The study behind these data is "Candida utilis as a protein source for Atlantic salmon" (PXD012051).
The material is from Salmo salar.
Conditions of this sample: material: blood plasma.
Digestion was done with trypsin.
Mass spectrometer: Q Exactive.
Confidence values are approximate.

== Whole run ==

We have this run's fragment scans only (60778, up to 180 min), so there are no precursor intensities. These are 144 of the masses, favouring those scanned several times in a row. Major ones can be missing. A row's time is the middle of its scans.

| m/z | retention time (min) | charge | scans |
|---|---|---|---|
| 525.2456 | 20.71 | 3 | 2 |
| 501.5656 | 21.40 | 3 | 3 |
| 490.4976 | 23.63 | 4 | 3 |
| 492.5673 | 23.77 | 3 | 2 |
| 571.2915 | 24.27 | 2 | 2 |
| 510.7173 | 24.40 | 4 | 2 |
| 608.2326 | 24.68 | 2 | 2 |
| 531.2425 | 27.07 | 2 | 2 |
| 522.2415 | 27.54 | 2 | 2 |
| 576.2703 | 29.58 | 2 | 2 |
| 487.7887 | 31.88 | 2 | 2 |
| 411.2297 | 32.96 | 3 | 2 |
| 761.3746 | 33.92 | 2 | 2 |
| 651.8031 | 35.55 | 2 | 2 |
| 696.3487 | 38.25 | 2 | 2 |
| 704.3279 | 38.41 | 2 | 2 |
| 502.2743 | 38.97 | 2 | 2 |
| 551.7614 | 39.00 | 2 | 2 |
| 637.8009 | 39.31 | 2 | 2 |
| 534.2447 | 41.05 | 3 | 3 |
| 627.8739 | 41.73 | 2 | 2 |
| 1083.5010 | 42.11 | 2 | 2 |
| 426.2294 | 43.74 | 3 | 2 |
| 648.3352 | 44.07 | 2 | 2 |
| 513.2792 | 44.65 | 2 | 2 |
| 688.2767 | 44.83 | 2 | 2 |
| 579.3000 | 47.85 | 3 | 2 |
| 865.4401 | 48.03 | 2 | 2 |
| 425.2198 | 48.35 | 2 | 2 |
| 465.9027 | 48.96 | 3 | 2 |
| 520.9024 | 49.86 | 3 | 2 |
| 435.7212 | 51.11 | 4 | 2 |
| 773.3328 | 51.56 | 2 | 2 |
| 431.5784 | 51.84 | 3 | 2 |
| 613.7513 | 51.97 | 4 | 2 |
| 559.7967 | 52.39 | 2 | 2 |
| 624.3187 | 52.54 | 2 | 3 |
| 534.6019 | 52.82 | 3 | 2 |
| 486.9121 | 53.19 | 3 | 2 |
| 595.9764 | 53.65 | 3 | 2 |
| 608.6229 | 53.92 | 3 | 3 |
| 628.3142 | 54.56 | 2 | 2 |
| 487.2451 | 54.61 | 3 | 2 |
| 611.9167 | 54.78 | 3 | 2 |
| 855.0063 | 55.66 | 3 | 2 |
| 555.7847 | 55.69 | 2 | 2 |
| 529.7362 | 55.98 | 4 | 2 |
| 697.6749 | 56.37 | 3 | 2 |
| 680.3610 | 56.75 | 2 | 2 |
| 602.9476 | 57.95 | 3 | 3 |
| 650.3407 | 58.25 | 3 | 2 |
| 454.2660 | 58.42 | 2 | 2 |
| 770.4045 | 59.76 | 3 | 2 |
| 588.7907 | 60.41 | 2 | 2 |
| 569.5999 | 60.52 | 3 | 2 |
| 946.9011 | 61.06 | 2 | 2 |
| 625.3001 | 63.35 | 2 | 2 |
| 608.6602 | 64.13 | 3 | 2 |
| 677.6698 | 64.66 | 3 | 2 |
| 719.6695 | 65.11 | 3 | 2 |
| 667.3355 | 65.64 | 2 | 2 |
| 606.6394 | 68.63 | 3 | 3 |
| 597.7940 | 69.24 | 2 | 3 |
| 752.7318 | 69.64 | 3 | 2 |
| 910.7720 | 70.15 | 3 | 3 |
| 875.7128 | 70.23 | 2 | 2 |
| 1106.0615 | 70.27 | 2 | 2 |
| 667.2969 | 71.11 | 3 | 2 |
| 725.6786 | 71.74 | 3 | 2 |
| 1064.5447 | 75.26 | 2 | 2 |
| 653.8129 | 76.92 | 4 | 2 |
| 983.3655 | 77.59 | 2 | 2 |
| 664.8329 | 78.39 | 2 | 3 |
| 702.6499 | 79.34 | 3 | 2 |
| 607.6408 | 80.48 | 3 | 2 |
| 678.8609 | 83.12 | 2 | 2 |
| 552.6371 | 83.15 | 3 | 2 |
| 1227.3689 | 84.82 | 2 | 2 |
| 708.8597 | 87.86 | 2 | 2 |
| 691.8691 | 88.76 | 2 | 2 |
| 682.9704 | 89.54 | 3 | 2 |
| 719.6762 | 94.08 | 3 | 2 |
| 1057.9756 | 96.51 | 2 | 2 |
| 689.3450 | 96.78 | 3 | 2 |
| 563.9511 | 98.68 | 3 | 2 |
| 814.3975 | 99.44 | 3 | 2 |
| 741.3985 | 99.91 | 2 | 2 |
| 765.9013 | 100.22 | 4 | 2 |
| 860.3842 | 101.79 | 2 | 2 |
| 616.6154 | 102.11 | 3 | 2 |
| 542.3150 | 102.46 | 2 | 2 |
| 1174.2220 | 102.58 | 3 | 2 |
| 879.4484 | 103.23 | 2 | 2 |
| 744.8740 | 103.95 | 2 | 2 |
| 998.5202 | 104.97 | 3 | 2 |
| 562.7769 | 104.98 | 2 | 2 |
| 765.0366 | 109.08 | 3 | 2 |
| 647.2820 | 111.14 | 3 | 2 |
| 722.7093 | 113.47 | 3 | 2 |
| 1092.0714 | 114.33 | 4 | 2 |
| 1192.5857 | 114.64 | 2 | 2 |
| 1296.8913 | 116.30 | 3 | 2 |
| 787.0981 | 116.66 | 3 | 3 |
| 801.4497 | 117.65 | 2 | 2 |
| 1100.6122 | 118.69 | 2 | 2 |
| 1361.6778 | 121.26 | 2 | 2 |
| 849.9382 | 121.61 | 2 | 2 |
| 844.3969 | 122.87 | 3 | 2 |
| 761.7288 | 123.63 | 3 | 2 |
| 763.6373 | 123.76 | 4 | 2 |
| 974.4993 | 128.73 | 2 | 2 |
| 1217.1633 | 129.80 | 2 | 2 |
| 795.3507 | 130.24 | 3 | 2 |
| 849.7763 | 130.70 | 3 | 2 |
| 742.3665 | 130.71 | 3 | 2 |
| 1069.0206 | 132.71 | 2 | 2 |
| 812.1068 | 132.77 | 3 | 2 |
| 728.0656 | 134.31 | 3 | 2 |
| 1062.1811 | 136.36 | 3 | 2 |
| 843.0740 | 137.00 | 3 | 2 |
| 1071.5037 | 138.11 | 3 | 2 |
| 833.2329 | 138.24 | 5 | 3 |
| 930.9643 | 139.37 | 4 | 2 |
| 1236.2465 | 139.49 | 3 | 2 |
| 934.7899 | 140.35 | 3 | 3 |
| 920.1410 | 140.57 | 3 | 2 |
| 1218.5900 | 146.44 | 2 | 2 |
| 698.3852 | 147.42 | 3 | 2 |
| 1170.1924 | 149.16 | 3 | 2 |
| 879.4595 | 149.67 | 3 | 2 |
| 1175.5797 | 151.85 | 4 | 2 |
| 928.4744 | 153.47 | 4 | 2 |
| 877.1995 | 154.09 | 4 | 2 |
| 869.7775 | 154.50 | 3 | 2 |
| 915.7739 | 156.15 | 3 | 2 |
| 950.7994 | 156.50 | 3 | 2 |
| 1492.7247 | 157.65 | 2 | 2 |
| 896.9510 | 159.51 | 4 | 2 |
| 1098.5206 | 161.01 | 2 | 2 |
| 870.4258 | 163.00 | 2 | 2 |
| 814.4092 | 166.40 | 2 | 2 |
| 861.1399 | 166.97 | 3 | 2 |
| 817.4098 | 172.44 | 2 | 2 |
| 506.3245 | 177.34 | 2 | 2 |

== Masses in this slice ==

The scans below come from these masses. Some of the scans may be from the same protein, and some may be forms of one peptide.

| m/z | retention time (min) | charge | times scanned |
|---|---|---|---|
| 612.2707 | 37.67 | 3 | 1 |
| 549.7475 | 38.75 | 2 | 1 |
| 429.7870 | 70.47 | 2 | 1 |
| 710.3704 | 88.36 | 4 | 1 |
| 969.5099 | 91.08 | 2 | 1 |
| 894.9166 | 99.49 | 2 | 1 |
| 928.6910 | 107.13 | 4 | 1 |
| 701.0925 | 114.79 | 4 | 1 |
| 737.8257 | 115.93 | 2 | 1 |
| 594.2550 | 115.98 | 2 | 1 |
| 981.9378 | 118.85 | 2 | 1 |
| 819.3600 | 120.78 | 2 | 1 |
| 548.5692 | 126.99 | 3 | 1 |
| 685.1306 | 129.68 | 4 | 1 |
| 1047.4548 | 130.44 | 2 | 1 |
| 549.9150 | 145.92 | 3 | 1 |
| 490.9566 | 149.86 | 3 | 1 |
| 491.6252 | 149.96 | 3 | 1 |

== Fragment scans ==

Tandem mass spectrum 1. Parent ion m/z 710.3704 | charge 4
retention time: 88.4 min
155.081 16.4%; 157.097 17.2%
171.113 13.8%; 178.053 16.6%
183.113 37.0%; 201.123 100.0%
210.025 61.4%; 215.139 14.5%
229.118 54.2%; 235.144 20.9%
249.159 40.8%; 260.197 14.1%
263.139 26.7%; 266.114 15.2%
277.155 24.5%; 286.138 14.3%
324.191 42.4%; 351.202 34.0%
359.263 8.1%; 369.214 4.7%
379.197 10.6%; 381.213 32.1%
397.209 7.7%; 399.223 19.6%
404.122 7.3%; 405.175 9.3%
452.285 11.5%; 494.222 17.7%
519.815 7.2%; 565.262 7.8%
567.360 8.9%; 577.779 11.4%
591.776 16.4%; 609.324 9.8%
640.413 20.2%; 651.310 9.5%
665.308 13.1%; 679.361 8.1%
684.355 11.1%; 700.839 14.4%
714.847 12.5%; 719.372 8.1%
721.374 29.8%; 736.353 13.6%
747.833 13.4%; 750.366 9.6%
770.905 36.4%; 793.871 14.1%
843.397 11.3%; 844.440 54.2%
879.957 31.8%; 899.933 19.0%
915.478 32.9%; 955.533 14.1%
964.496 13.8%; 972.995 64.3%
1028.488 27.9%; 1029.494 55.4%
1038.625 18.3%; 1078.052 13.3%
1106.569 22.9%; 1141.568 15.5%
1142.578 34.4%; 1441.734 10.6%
Match: unknown

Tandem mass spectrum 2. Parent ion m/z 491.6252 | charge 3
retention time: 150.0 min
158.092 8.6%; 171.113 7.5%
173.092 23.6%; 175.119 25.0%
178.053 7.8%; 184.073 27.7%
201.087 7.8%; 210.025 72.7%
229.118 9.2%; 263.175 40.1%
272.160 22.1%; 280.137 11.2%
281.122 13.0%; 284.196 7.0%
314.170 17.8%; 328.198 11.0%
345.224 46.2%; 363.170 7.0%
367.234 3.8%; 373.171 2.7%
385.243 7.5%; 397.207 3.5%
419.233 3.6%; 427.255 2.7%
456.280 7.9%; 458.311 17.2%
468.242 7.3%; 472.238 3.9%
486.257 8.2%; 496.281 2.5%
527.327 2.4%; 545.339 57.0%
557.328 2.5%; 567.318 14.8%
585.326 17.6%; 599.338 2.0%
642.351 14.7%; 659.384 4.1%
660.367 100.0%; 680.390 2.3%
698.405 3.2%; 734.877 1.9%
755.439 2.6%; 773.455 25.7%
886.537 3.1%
Match: RMTPVLIREVTR at M+2, speculative, 30% / LLASTTVSLNLVNK, speculative, 10%
The fragments do not clearly separate these candidates.
Protein: Glycylpeptide N-tetradecanoyltransferase (nmt1b, A0A1S3NFB7), if the peptide is right
Fragment assignments for the leading candidate: 175.119 (y1); 660.367 (y5); 773.455 (y6); 886.537 (y7); 486.257 (b4); 585.326 (b5); 698.405 (b6); 158.092 (y1-17); 755.439 (y6-18); 468.242 (b4-18); 567.318 (b5-18); 680.390 (b6-18)

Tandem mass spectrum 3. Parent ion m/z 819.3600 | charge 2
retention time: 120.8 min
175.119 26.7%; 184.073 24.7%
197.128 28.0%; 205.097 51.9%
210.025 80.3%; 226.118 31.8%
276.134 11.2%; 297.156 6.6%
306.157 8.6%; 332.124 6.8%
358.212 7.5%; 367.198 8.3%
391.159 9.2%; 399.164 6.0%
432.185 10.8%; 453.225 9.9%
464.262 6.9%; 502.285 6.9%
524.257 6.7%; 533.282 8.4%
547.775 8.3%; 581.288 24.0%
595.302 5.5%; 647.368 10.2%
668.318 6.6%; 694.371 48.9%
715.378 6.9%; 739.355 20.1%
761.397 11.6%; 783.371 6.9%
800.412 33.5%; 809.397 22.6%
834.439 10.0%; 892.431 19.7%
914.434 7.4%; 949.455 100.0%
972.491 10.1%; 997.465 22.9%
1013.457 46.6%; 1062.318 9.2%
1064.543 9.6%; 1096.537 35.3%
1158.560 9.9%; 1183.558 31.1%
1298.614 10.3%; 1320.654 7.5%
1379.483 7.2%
Match: FGADSFGM[Oxidation]DLGAFMR, firm, 99%
Protein: Fibrinogen alpha chain (LOC106578169, A0A1S3N9Y0)
Fragment assignments: 175.119 (y1); 306.157 (y2); 453.225 (y3); 524.257 (y4); 581.288 (y5); 694.371 (y6); 809.397 (y7); 1013.457 (y9); 205.097 (b2); 276.134 (b3); 391.159 (b4); 892.431 (y8-64); 949.455 (y9-64); 1183.558 (y11-64)

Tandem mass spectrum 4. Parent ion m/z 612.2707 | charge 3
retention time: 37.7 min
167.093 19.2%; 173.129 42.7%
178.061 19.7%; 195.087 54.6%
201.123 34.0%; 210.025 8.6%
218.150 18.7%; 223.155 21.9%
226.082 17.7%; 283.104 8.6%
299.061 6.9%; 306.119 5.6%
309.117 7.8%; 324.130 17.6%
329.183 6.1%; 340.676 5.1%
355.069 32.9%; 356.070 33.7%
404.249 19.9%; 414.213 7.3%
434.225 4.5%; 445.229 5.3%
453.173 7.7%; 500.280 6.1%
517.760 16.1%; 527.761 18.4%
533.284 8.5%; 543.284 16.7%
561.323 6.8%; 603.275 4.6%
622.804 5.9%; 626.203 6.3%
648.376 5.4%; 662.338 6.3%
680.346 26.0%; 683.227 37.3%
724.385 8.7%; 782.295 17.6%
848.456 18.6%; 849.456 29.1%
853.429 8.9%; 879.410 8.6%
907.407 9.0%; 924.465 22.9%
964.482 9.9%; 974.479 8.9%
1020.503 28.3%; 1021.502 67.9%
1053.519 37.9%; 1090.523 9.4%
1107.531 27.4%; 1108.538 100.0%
Match: GHEEDDVPEFHSH[Oxidation]GVK, fair, 70%
Protein: Fibrinogen alpha chain (LOC106578169, A0A1S3N9Y0), if the peptide is right
Fragment assignments: 543.284 (y5); 680.346 (y6); 340.676 (y6^2+); 414.213 (y7^2+); 1053.519 (y9); 195.087 (b2); 324.130 (b3); 453.173 (b4); 683.227 (b6); 782.295 (b7); 662.338 (y6-18); 306.119 (b3-18); 167.093 (a2)

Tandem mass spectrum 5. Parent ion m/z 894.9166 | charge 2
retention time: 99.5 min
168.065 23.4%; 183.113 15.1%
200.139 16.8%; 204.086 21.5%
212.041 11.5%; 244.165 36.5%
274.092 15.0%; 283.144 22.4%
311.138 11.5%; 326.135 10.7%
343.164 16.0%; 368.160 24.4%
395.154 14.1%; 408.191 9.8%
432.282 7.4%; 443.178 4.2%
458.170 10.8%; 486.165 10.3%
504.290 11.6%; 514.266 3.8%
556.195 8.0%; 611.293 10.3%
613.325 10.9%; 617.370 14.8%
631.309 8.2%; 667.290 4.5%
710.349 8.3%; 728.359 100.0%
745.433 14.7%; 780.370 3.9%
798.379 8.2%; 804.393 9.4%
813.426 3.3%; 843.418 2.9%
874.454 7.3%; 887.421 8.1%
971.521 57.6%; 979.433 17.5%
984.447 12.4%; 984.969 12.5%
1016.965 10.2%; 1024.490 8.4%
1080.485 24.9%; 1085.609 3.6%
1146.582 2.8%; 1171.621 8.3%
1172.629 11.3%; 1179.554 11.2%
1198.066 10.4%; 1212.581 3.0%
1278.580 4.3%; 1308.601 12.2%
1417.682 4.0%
Match: FYGLEVTGEMDDATLK, good, 90%
Protein: Matrix metalloproteinase-15 (LOC106573210, A0A1S3MJW4)
Fragment assignments: 432.282 (y4); 979.433 (y9); 1080.485 (y10); 1179.554 (y11); 1308.601 (y12); 311.138 (b2); 368.160 (b3); 283.144 (a2)

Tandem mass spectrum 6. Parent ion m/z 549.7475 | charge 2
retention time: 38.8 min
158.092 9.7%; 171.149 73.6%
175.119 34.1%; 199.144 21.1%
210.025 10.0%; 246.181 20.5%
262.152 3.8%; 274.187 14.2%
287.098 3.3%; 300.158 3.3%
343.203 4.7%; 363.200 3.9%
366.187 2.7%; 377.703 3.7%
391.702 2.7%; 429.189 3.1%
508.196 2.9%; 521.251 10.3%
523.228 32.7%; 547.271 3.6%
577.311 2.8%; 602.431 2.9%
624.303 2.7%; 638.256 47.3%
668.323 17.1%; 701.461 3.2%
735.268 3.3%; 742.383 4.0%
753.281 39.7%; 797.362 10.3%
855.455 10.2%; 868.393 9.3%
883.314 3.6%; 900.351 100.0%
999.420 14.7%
Match: VVFDDC[Carbamidomethyl]TSR, firm, 99%
Protein: Cadherin-1 (LOC106587268, A0A1S3PUT7)
Fragment assignments: 175.119 (y1); 262.152 (y2); 363.200 (y3); 523.228 (y4); 638.256 (y5); 753.281 (y6); 900.351 (y7); 999.420 (y8); 199.144 (b2); 158.092 (y1-17); 735.268 (y6-18); 171.149 (a2)

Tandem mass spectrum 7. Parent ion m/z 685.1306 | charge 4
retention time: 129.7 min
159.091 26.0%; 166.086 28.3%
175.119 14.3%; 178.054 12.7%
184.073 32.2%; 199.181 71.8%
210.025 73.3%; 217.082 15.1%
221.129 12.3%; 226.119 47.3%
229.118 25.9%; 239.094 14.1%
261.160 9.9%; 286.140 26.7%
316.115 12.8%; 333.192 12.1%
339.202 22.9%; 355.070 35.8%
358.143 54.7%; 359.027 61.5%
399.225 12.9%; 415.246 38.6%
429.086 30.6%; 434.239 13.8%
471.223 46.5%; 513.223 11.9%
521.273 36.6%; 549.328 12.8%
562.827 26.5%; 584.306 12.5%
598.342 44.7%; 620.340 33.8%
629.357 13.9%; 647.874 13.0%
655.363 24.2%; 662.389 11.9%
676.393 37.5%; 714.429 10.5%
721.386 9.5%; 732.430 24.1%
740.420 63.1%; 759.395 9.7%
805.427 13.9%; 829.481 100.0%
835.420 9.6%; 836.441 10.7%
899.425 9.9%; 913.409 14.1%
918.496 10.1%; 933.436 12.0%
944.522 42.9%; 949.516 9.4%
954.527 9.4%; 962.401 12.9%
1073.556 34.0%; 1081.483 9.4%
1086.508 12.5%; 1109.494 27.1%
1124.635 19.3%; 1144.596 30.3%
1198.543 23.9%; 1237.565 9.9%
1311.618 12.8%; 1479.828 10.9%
Match: DKYILLAHAVAVGAGIAEDPMEIIVK at M+1, good, 90%
Protein: Cadherin-1 (LOC106587268, A0A1S3PUT7)
Fragment assignments: 732.430 (y6); 829.481 (y7); 415.246 (y7^2+); 944.522 (y8); 1073.556 (y9); 1144.596 (y10); 954.527 (b8); 1124.635 (b10); 562.827 (b10^2+); 598.342 (b11^2+); 399.225 (b11^3+); 647.874 (b12^2+); 676.393 (b13^2+); 1479.828 (b15); 740.420 (b15^2+); 714.429 (y6-18); 620.340 (y11-18^2+); 226.119 (b2-18); 316.115 (int AED); 358.143 (int PME); 471.223 (int PMEI); 584.306 (int PMEII)

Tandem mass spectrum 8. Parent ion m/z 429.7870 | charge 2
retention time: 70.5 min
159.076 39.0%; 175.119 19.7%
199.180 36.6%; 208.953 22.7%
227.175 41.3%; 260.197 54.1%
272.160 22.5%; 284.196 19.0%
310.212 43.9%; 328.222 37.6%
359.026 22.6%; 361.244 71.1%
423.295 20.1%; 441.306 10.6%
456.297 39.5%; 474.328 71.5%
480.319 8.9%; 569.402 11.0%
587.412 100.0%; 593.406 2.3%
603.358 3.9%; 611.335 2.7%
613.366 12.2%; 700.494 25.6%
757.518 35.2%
Match: TGIILTLK, firm, 99%
Protein: Cadherin-1 (LOC106587268, A0A1S3PUT7)
Fragment assignments: 260.197 (y2); 361.244 (y3); 474.328 (y4); 587.412 (y5); 700.494 (y6); 757.518 (y7); 159.076 (b2); 272.160 (b3); 569.402 (y5-18); 480.319 (b5-18); 199.180 (int II-28); 227.175 (int II); 284.196 (int GII); 310.212 (int ILT-18); 328.222 (int ILT); 441.306 (int IILT)

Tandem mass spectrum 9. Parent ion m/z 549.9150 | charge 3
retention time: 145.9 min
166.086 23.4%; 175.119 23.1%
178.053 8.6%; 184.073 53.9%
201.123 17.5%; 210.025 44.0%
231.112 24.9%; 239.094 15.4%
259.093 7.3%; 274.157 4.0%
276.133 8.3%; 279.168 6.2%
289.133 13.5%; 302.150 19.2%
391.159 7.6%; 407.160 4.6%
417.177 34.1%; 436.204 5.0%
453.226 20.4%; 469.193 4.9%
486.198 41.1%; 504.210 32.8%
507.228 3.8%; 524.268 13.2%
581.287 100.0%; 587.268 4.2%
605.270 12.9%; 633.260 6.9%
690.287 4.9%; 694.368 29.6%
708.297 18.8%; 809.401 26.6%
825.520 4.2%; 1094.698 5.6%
Against scan 3, the neutral mass is about 10.02 Da heavier. Shared peaks include scan 3's y1, y3, y4, y5, y6 and y7.
Match: [Delta:H(2)C(2)]-FGADSFGMDLGAFMR, good, 90%
Protein: Fibrinogen alpha chain (LOC106578169, A0A1S3N9Y0)
Fragment assignments: 175.119 (y1); 453.226 (y3); 524.268 (y4); 581.287 (y5); 694.368 (y6); 809.401 (y7); 231.112 (b2); 302.150 (b3); 417.177 (b4); 504.210 (b5); 708.297 (b7); 289.133 (y2-17); 436.204 (y3-17); 486.198 (b5-18); 633.260 (b6-18); 690.287 (b7-18); 274.157 (a3); 276.133 (int GAF)

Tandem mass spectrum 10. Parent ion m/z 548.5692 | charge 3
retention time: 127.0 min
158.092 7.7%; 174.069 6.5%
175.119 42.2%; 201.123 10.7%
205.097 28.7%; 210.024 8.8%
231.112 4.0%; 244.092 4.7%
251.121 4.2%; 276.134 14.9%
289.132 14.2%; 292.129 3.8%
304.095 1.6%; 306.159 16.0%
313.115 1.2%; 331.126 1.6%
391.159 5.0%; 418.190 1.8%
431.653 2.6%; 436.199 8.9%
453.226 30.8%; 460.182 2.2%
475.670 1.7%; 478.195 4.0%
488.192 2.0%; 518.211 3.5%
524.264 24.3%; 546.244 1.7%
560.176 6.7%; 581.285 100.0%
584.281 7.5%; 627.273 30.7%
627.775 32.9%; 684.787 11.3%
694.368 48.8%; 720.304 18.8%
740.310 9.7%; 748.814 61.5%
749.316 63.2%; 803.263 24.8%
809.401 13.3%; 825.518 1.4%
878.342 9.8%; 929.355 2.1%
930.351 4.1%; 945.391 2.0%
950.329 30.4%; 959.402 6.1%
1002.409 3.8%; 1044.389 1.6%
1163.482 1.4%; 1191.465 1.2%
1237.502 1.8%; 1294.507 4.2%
Against scan 9, this peptide measures about 4.04 Da lighter. The peaks in common include scan 9's y1, y3, y4, y5 and y6.
Match: FGADSFGMDLGAFMR and a sodium ion in place of a proton (+21.982 Da), position not fixed by the fragments, good, 90%
Protein: Fibrinogen alpha chain (LOC106578169, A0A1S3N9Y0)
Fragment assignments: 175.119 (y1); 306.159 (y2); 453.226 (y3); 524.264 (y4); 581.285 (y5); 694.368 (y6); 627.273 (y11^2+); 684.787 (y12^2+); 720.304 (y13^2+); 748.814 (y14^2+); 205.097 (b2); 276.134 (b3); 391.159 (b4); 478.195 (b5); 950.329 (b9); 1191.465 (b12); 158.092 (y1-17); 289.132 (y2-17); 436.199 (y3-17); 945.391 (y8-17); 1002.409 (y9-17); 460.182 (b5-18); 1163.482 (a12); 244.092 (int GAD); 292.129 (int SFG); 331.126 (int GADS); 627.775 (y11^2+ M+1); 749.316 (y14^2+ M+1)

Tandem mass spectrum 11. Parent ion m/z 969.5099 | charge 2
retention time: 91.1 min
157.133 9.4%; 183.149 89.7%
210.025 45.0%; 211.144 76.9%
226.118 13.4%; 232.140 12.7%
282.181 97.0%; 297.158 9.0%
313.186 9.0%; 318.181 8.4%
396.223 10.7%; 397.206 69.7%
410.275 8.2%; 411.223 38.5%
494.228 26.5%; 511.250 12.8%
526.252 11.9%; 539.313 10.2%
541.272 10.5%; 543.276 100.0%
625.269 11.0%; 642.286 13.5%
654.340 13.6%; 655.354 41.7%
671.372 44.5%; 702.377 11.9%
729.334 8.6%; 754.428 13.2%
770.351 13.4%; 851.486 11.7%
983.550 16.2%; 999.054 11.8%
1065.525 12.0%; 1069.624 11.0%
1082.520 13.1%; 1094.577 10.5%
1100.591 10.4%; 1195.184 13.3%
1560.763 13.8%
Match: LPANDGGERIKSYFIEK at M+1, tentative, 40%
Protein: Titin isoform X1 (ttn.2, A0A1S3PNJ9), if the peptide is right
Fragment assignments: 211.144 (b2); 282.181 (b3); 396.223 (b4); 511.250 (b5); 494.228 (b5-17); 183.149 (a2)

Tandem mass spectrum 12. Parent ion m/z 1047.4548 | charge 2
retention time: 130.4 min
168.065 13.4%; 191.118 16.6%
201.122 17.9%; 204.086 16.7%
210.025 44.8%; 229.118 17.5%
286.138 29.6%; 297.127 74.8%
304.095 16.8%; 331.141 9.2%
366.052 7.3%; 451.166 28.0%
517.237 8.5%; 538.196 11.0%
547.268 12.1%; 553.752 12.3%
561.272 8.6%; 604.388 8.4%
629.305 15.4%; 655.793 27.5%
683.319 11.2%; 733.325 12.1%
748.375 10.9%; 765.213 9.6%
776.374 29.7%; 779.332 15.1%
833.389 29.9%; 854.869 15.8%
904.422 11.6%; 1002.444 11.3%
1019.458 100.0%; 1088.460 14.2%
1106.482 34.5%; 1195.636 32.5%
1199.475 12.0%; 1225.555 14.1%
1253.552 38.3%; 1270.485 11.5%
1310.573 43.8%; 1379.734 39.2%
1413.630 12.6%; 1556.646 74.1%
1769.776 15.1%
Match: TGGAADRFGADSFGMDLGAFM, firm, 99%
Protein: Fibrinogen alpha chain (LOC106578169, A0A1S3N9Y0)
Fragment assignments: 297.127 (y2); 629.305 (b7); 776.374 (b8); 833.389 (b9); 904.422 (b10); 1019.458 (b11); 1106.482 (b12); 553.752 (b12^2+); 1253.552 (b13); 1310.573 (b14); 655.793 (b14^2+); 1556.646 (b16); 1002.444 (b11-17); 1088.460 (b12-18); 854.869 (b18-18^2+); 748.375 (a8); 1225.555 (a13); 201.122 (int DL-28); 229.118 (int DL); 286.138 (int DLG); 304.095 (int GMD); 451.166 (int FGMD)

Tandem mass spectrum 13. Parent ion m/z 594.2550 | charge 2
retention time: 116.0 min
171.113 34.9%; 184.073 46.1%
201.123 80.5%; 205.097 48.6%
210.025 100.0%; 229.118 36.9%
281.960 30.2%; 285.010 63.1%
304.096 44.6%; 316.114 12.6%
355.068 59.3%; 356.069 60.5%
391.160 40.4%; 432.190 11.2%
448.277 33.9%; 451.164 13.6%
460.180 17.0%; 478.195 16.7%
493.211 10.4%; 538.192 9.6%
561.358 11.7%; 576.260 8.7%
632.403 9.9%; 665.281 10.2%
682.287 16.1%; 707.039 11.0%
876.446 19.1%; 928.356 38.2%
Against scan 10, this peptide measures about 456.19 Da lighter. Shared peaks include that scan's b2, b4 and b5.
Match: FGADSFGMDLGA, good, 85%
Protein: Fibrinogen alpha chain (LOC106578169, A0A1S3N9Y0)
Fragment assignments: 205.097 (b2); 391.160 (b4); 478.195 (b5); 682.287 (b7); 928.356 (b9); 460.180 (b5-18)

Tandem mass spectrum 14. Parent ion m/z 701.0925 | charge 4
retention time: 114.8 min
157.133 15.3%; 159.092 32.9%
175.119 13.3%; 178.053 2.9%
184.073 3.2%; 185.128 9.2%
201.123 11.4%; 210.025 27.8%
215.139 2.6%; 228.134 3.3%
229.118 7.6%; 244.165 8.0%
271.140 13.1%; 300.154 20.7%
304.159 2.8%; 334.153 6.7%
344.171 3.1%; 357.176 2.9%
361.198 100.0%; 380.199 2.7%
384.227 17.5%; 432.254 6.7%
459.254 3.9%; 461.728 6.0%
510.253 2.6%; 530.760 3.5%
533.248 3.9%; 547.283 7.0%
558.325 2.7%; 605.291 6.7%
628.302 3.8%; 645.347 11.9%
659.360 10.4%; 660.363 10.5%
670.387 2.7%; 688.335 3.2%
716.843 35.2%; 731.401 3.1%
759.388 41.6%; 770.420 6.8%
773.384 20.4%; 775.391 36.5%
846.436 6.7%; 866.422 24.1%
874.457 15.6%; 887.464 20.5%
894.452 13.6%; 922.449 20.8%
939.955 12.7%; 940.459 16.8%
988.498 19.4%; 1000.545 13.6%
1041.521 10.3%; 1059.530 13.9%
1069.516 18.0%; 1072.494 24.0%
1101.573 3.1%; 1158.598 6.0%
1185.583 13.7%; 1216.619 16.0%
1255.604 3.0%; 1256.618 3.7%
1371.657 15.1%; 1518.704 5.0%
Match: ERAGIMIKTSEWDTLM[Oxidation]YIEDINR at M+1, fair, 65%
Protein: Titin isoform X1 (ttn.2, A0A1S3PNJ9), if the peptide is right
Fragment assignments: 175.119 (y1); 759.388 (y6); 380.199 (y6^2+); 922.449 (y7); 461.728 (y7^2+); 1000.545 (b9); 1216.619 (b11); 866.422 (b15^2+); 939.955 (b16^2+); 1256.618 (b21^2+); 628.302 (y5-18); 1185.583 (y19-17^2+); 510.253 (b5-17); 1069.516 (b18-17^2+); 159.092 (imm. W); 940.459 (b16^2+ M+1)

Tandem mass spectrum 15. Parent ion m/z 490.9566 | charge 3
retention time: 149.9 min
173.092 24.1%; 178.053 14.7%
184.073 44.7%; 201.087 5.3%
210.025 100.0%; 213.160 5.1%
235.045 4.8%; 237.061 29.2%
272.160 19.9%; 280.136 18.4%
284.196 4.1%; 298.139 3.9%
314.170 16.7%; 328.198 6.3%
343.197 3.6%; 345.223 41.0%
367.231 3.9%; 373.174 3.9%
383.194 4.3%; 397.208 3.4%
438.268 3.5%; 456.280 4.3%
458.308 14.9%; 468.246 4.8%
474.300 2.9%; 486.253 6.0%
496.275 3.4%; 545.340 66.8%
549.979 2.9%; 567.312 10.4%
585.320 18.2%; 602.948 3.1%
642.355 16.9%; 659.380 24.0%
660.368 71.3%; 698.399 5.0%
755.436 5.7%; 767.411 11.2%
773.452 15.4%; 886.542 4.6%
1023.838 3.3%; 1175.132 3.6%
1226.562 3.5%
Match: RMTPVLIREVTR, tentative, 45%
Protein: Glycylpeptide N-tetradecanoyltransferase (nmt1b, A0A1S3NFB7), if the peptide is right
Fragment assignments: 660.368 (y5); 773.452 (y6); 886.542 (y7); 486.253 (b4); 585.320 (b5); 698.399 (b6); 468.246 (b4-18); 567.312 (b5-18)

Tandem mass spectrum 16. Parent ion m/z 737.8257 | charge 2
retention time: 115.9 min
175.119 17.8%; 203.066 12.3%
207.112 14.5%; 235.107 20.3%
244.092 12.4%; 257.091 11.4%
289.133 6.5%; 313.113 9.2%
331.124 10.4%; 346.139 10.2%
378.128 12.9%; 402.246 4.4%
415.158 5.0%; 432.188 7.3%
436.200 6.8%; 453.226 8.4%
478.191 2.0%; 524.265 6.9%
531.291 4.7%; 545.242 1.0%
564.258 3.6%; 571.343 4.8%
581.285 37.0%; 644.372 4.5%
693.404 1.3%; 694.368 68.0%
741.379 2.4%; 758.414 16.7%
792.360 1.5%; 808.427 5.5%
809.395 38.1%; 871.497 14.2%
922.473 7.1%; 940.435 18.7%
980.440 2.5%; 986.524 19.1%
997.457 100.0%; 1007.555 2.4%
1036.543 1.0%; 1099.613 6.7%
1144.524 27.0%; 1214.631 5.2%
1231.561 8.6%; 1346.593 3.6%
Against scan 3, this peptide measures about 163.07 Da lighter. The peaks in common include scan 3's y1, y3, y4, y5, y6 and y7.
Match: GADSFGMDLGAFMR, firm, 99%
Protein: Fibrinogen alpha chain (LOC106578169, A0A1S3N9Y0)
Fragment assignments: 175.119 (y1); 453.226 (y3); 524.265 (y4); 581.285 (y5); 694.368 (y6); 809.395 (y7); 940.435 (y8); 997.457 (y9); 1144.524 (y10); 1231.561 (y11); 1346.593 (y12); 244.092 (b3); 331.124 (b4); 478.191 (b5); 289.133 (y2-17); 436.200 (y3-17); 564.258 (y5-17); 313.113 (b4-18); 203.066 (int DS); 207.112 (int SF-28); 235.107 (int SF)

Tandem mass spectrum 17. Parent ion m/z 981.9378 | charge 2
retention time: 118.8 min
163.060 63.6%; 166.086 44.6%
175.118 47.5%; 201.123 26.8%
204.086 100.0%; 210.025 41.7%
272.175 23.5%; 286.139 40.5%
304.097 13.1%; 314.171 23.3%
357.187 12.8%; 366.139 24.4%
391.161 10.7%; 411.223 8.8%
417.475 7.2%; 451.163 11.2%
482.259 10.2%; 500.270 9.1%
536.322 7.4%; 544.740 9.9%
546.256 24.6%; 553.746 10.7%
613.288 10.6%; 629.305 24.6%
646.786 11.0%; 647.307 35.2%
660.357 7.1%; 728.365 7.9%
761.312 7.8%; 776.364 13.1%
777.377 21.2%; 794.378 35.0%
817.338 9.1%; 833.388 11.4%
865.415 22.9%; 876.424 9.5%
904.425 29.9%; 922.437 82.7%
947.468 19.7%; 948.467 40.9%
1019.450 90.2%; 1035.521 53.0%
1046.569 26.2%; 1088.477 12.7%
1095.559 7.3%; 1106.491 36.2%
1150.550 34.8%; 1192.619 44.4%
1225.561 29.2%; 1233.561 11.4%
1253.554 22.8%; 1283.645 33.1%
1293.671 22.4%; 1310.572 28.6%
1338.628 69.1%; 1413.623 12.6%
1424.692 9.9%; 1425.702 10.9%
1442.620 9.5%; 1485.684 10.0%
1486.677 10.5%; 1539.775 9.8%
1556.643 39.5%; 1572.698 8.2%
Compared with scan 12, the neutral mass is about 131.03 Da lighter. The peaks in common include scan 12's b9, b10, b11, b12, b12^2+, b13, b14 and b16.
Match: TGGAADRFGADSFGMDLGAF, firm, 99%
Protein: Fibrinogen alpha chain (LOC106578169, A0A1S3N9Y0)
Fragment assignments: 166.086 (y1); 629.305 (b7); 776.364 (b8); 833.388 (b9); 904.425 (b10); 1019.450 (b11); 1106.491 (b12); 553.746 (b12^2+); 1253.554 (b13); 1310.572 (b14); 1556.643 (b16); 1088.477 (b12-18); 544.740 (b12-18^2+); 646.786 (b14-18^2+); 1225.561 (a13); 286.139 (int DLG); 304.097 (int GMD); 391.161 (int FGAD); 451.163 (int FGMD)

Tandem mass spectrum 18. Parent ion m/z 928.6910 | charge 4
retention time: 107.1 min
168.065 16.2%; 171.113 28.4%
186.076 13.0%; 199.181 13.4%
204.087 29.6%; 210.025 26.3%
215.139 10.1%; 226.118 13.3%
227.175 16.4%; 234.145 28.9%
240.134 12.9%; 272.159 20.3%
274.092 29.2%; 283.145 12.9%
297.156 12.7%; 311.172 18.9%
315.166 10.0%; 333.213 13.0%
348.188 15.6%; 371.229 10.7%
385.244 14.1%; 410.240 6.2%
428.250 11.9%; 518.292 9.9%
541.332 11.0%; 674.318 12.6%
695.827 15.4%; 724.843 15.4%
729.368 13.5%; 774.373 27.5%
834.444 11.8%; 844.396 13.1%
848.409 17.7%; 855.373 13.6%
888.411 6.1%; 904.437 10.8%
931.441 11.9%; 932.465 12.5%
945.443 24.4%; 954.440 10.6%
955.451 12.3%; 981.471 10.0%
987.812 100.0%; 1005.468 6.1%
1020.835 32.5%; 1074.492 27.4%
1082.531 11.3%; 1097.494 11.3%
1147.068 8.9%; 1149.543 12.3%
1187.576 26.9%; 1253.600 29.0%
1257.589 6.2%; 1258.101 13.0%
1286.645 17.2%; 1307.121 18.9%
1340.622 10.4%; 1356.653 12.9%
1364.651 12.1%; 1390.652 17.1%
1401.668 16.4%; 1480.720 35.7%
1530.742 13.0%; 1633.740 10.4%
Match: NLTVTEGESVTLEC[Carbamidomethyl]Q[Deamidated]ISGHPAPGIM[Oxidation]WFREDYR at M+2, speculative, 10% / NLTVTEGESVTLEC[Carbamidomethyl]QISGHPAPGIM[Oxidation]WFREDYR at M+3, speculative, 10% / NLTVTEGESVTLEC[Carbamidomethyl]QISGHPAP[Oxidation]GIMWFREDYR at M+3, speculative, 5%
Protein: Titin isoform X1 (ttn.2, A0A1S3PNJ9), if the peptide is right
Fragment assignments for the leading candidate: 1340.622 (y22^2+); 428.250 (b4); 844.396 (b8); 931.441 (b9); 311.172 (b3-18); 410.240 (b4-18); 1356.653 (b13-17)

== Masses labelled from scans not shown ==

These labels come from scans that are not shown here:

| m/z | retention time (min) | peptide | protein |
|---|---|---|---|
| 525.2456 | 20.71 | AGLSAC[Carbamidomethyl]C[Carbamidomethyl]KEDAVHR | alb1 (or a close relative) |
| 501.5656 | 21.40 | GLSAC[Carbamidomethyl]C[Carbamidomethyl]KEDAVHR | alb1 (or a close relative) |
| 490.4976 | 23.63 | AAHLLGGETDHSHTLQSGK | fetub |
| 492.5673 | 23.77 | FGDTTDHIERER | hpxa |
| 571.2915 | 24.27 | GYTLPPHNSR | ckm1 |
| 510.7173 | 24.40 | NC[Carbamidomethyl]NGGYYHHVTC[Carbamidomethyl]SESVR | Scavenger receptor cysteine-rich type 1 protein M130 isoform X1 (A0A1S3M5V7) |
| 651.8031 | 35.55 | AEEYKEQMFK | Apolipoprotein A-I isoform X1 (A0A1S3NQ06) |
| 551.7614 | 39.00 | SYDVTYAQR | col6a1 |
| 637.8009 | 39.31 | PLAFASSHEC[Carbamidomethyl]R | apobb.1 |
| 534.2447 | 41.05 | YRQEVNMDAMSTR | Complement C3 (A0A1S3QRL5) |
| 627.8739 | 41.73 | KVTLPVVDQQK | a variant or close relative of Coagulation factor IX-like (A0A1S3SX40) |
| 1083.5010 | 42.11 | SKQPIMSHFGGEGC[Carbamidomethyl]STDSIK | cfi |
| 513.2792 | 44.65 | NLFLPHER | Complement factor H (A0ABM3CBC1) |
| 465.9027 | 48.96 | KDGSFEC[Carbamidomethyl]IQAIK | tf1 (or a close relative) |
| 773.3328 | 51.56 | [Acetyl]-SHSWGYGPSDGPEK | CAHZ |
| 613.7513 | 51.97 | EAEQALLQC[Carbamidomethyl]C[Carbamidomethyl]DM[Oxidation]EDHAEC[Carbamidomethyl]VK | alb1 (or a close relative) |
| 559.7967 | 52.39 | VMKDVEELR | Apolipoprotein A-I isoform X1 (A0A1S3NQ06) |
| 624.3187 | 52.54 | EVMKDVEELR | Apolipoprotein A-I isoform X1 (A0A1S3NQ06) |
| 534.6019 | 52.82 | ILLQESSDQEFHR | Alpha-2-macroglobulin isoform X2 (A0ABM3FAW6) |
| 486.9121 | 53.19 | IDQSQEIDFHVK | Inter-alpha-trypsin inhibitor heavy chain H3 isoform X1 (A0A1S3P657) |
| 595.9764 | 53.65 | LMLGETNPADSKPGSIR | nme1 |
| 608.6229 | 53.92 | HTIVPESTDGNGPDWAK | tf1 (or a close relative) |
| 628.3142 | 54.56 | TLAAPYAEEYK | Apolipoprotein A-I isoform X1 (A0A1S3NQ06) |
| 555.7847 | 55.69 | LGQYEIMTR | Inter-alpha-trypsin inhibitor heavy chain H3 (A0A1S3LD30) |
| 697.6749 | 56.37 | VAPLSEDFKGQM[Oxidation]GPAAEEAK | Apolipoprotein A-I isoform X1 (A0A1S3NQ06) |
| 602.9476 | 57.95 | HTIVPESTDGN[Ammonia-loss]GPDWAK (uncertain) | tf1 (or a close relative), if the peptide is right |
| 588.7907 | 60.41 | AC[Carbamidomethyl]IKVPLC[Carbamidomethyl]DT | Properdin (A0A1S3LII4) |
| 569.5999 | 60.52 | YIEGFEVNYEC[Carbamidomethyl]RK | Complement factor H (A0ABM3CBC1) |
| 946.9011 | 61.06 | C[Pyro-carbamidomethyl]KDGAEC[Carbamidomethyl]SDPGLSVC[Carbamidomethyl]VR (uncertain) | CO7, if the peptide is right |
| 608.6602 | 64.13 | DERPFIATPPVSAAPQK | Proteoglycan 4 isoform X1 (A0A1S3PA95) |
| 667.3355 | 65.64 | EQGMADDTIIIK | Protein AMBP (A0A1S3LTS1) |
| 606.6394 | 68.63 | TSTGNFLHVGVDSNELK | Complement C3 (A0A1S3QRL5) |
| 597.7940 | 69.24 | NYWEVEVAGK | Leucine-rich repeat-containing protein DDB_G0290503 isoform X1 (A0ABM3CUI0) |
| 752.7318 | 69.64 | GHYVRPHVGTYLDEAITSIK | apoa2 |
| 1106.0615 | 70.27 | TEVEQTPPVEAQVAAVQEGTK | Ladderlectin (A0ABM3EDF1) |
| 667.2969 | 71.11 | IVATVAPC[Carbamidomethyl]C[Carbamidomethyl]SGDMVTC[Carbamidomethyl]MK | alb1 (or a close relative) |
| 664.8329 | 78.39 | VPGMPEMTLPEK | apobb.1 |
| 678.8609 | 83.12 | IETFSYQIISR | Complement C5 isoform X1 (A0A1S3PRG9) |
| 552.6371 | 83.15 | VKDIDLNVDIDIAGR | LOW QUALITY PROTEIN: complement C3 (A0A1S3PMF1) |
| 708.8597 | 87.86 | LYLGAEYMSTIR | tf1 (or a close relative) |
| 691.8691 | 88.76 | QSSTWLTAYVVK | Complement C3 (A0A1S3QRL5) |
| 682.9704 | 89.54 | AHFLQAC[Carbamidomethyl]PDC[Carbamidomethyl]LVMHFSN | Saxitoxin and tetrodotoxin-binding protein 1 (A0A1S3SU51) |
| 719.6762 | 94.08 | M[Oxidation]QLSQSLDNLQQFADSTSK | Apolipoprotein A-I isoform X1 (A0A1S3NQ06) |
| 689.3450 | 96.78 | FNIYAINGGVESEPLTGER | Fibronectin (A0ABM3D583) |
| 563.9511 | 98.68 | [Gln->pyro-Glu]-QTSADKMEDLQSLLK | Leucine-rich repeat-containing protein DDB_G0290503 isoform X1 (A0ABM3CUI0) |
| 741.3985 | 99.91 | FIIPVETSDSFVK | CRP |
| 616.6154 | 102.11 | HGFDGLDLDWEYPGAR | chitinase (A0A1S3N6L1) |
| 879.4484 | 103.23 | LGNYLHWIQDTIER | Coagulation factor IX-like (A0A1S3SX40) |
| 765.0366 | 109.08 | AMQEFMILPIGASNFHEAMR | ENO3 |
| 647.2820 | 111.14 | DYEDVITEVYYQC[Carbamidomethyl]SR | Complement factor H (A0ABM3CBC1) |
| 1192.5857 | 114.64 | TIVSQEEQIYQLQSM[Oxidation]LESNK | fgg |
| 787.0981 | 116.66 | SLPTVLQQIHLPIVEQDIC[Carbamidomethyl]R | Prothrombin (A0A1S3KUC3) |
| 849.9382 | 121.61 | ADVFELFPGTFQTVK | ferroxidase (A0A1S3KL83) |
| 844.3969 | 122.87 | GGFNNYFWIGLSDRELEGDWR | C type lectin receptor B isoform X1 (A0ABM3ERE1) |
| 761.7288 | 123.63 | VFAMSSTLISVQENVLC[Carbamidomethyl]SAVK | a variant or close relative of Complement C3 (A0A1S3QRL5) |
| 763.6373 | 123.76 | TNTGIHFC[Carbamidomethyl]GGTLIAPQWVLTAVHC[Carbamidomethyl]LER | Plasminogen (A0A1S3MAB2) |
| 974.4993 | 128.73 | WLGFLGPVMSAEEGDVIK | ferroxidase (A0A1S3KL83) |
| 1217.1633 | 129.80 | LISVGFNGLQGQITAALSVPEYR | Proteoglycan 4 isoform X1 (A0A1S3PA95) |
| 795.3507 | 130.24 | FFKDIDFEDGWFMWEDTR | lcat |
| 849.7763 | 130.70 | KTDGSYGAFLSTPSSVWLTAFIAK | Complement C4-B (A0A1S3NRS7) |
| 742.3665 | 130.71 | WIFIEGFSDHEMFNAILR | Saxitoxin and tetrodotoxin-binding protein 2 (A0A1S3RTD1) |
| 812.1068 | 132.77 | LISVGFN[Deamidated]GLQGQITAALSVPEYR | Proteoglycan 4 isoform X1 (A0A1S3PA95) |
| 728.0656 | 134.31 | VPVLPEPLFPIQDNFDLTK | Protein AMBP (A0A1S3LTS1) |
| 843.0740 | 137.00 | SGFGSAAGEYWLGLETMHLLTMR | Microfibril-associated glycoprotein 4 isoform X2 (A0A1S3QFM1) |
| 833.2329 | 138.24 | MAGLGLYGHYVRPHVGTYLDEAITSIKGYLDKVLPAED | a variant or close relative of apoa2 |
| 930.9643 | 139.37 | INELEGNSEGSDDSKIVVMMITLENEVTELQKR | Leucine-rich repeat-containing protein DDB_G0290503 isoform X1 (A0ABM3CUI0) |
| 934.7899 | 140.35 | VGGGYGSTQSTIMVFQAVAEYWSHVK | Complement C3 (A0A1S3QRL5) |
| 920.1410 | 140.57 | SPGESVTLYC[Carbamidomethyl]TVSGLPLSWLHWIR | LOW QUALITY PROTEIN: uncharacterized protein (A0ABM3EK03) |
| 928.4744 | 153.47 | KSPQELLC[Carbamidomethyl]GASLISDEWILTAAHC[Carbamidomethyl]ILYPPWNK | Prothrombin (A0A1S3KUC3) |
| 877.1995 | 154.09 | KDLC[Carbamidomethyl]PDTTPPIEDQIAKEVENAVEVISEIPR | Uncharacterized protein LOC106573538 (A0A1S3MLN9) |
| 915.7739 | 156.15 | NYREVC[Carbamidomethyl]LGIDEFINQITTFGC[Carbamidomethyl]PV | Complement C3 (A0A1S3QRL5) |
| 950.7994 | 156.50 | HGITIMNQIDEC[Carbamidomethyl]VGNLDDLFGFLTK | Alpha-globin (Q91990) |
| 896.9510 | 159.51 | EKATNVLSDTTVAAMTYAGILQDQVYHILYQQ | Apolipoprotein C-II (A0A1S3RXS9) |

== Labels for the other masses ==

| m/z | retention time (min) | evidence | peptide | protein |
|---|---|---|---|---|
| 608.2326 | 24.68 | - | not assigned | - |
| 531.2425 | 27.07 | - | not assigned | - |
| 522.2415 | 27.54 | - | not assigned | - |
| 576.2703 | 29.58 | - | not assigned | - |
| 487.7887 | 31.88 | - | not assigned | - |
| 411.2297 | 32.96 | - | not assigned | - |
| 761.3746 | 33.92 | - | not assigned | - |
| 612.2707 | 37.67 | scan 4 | GHEEDDVPEFHSH[Oxidation]GVK (uncertain) | Fibrinogen alpha chain (A0A1S3N9Y0), if the peptide is right |
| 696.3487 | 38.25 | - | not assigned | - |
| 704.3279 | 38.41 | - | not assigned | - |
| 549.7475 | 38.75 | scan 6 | VVFDDC[Carbamidomethyl]TSR | Cadherin-1 (A0A1S3PUT7) |
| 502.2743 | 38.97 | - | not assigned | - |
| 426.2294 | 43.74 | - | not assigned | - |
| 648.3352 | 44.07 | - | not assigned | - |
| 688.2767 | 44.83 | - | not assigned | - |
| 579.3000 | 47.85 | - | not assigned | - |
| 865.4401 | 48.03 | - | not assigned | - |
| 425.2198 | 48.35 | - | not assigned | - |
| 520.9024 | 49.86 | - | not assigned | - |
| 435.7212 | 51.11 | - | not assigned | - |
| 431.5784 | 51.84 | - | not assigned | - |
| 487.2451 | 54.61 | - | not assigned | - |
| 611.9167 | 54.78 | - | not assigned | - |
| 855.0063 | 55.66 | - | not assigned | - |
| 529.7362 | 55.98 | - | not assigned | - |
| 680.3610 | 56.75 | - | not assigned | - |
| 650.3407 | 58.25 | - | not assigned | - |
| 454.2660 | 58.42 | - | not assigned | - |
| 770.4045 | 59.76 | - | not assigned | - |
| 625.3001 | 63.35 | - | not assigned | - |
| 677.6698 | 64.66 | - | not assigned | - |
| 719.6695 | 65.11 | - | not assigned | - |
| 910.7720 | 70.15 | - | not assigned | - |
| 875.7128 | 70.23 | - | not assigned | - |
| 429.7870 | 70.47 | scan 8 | TGIILTLK | Cadherin-1 (A0A1S3PUT7) |
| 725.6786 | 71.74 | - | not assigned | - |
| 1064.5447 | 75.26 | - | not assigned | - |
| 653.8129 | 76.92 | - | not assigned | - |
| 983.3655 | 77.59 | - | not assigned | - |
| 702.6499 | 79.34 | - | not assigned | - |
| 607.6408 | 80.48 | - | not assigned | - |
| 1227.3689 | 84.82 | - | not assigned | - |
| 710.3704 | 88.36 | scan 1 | not assigned | - |
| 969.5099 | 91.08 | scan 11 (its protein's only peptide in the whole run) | LPANDGGERIKSYFIEK at M+1 (only a guess) | ttn.2, if the peptide is right (rests on one peptide) |
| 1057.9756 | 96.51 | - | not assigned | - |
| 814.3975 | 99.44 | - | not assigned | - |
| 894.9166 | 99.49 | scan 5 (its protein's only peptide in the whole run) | FYGLEVTGEMDDATLK | Matrix metalloproteinase-15 (A0A1S3MJW4) (rests on one peptide) |
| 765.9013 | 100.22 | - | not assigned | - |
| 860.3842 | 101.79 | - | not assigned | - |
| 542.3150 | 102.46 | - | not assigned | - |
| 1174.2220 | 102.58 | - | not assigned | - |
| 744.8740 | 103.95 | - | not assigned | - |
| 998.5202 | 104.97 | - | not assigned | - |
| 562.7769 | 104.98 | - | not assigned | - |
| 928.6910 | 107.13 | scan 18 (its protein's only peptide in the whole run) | NLTVTEGESVTLEC[Carbamidomethyl]Q[Deamidated]ISGHPAPGIM[Oxidation]WFREDYR at M+2 (only a guess) | ttn.2, if the peptide is right (rests on one peptide) |
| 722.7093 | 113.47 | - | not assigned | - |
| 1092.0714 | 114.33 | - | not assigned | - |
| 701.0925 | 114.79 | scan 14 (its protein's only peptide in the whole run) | ERAGIMIKTSEWDTLM[Oxidation]YIEDINR at M+1 (uncertain) | ttn.2, if the peptide is right (rests on one peptide) |
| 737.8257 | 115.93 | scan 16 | GADSFGMDLGAFMR | Fibrinogen alpha chain (A0A1S3N9Y0) |
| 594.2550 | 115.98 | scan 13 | FGADSFGMDLGA | Fibrinogen alpha chain (A0A1S3N9Y0) |
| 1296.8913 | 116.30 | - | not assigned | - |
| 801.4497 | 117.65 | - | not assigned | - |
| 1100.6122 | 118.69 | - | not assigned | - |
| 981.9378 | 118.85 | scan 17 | TGGAADRFGADSFGMDLGAF | Fibrinogen alpha chain (A0A1S3N9Y0) |
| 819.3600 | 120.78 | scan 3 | FGADSFGM[Oxidation]DLGAFMR | Fibrinogen alpha chain (A0A1S3N9Y0) |
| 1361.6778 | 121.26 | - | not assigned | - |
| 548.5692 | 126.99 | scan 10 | FGADSFGMDLGAFMR plus a sodium ion in place of a proton (+21.982 Da), site not determined | Fibrinogen alpha chain (A0A1S3N9Y0) |
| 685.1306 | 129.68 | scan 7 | DKYILLAHAVAVGAGIAEDPMEIIVK at M+1 | Cadherin-1 (A0A1S3PUT7) |
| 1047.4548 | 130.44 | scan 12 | TGGAADRFGADSFGMDLGAFM | Fibrinogen alpha chain (A0A1S3N9Y0) |
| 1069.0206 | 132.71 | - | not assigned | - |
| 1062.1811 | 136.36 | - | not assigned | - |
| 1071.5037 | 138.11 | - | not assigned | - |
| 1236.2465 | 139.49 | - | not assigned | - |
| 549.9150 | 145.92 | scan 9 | [Delta:H(2)C(2)]-FGADSFGMDLGAFMR | Fibrinogen alpha chain (A0A1S3N9Y0) |
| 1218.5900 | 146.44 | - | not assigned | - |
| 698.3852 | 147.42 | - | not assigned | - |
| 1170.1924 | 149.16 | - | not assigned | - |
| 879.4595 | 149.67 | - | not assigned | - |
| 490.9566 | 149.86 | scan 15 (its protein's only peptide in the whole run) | RMTPVLIREVTR (only a guess) | nmt1b, if the peptide is right (rests on one peptide) |
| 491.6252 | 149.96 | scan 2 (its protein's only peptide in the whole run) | RMTPVLIREVTR at M+2 (only a guess) | nmt1b, if the peptide is right (rests on one peptide) |
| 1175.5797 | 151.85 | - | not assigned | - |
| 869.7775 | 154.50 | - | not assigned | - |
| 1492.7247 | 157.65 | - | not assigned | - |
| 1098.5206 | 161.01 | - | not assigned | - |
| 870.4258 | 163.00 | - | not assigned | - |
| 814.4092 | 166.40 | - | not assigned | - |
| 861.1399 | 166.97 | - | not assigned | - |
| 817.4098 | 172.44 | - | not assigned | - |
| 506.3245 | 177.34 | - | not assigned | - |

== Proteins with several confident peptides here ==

- Scans 3, 9, 10, 12, 13, 16 and 17: 5 peptides of Fibrinogen alpha chain (LOC106578169, A0A1S3N9Y0). These scans cover residues 446-467 of its 503 residues. Scan 4 may belong here too.
- Scans 6, 7 and 8: 3 peptides of Cadherin-1 (LOC106587268, A0A1S3PUT7). These scans cover residues 55-63, 231-256 and 651-658 of its 881 residues.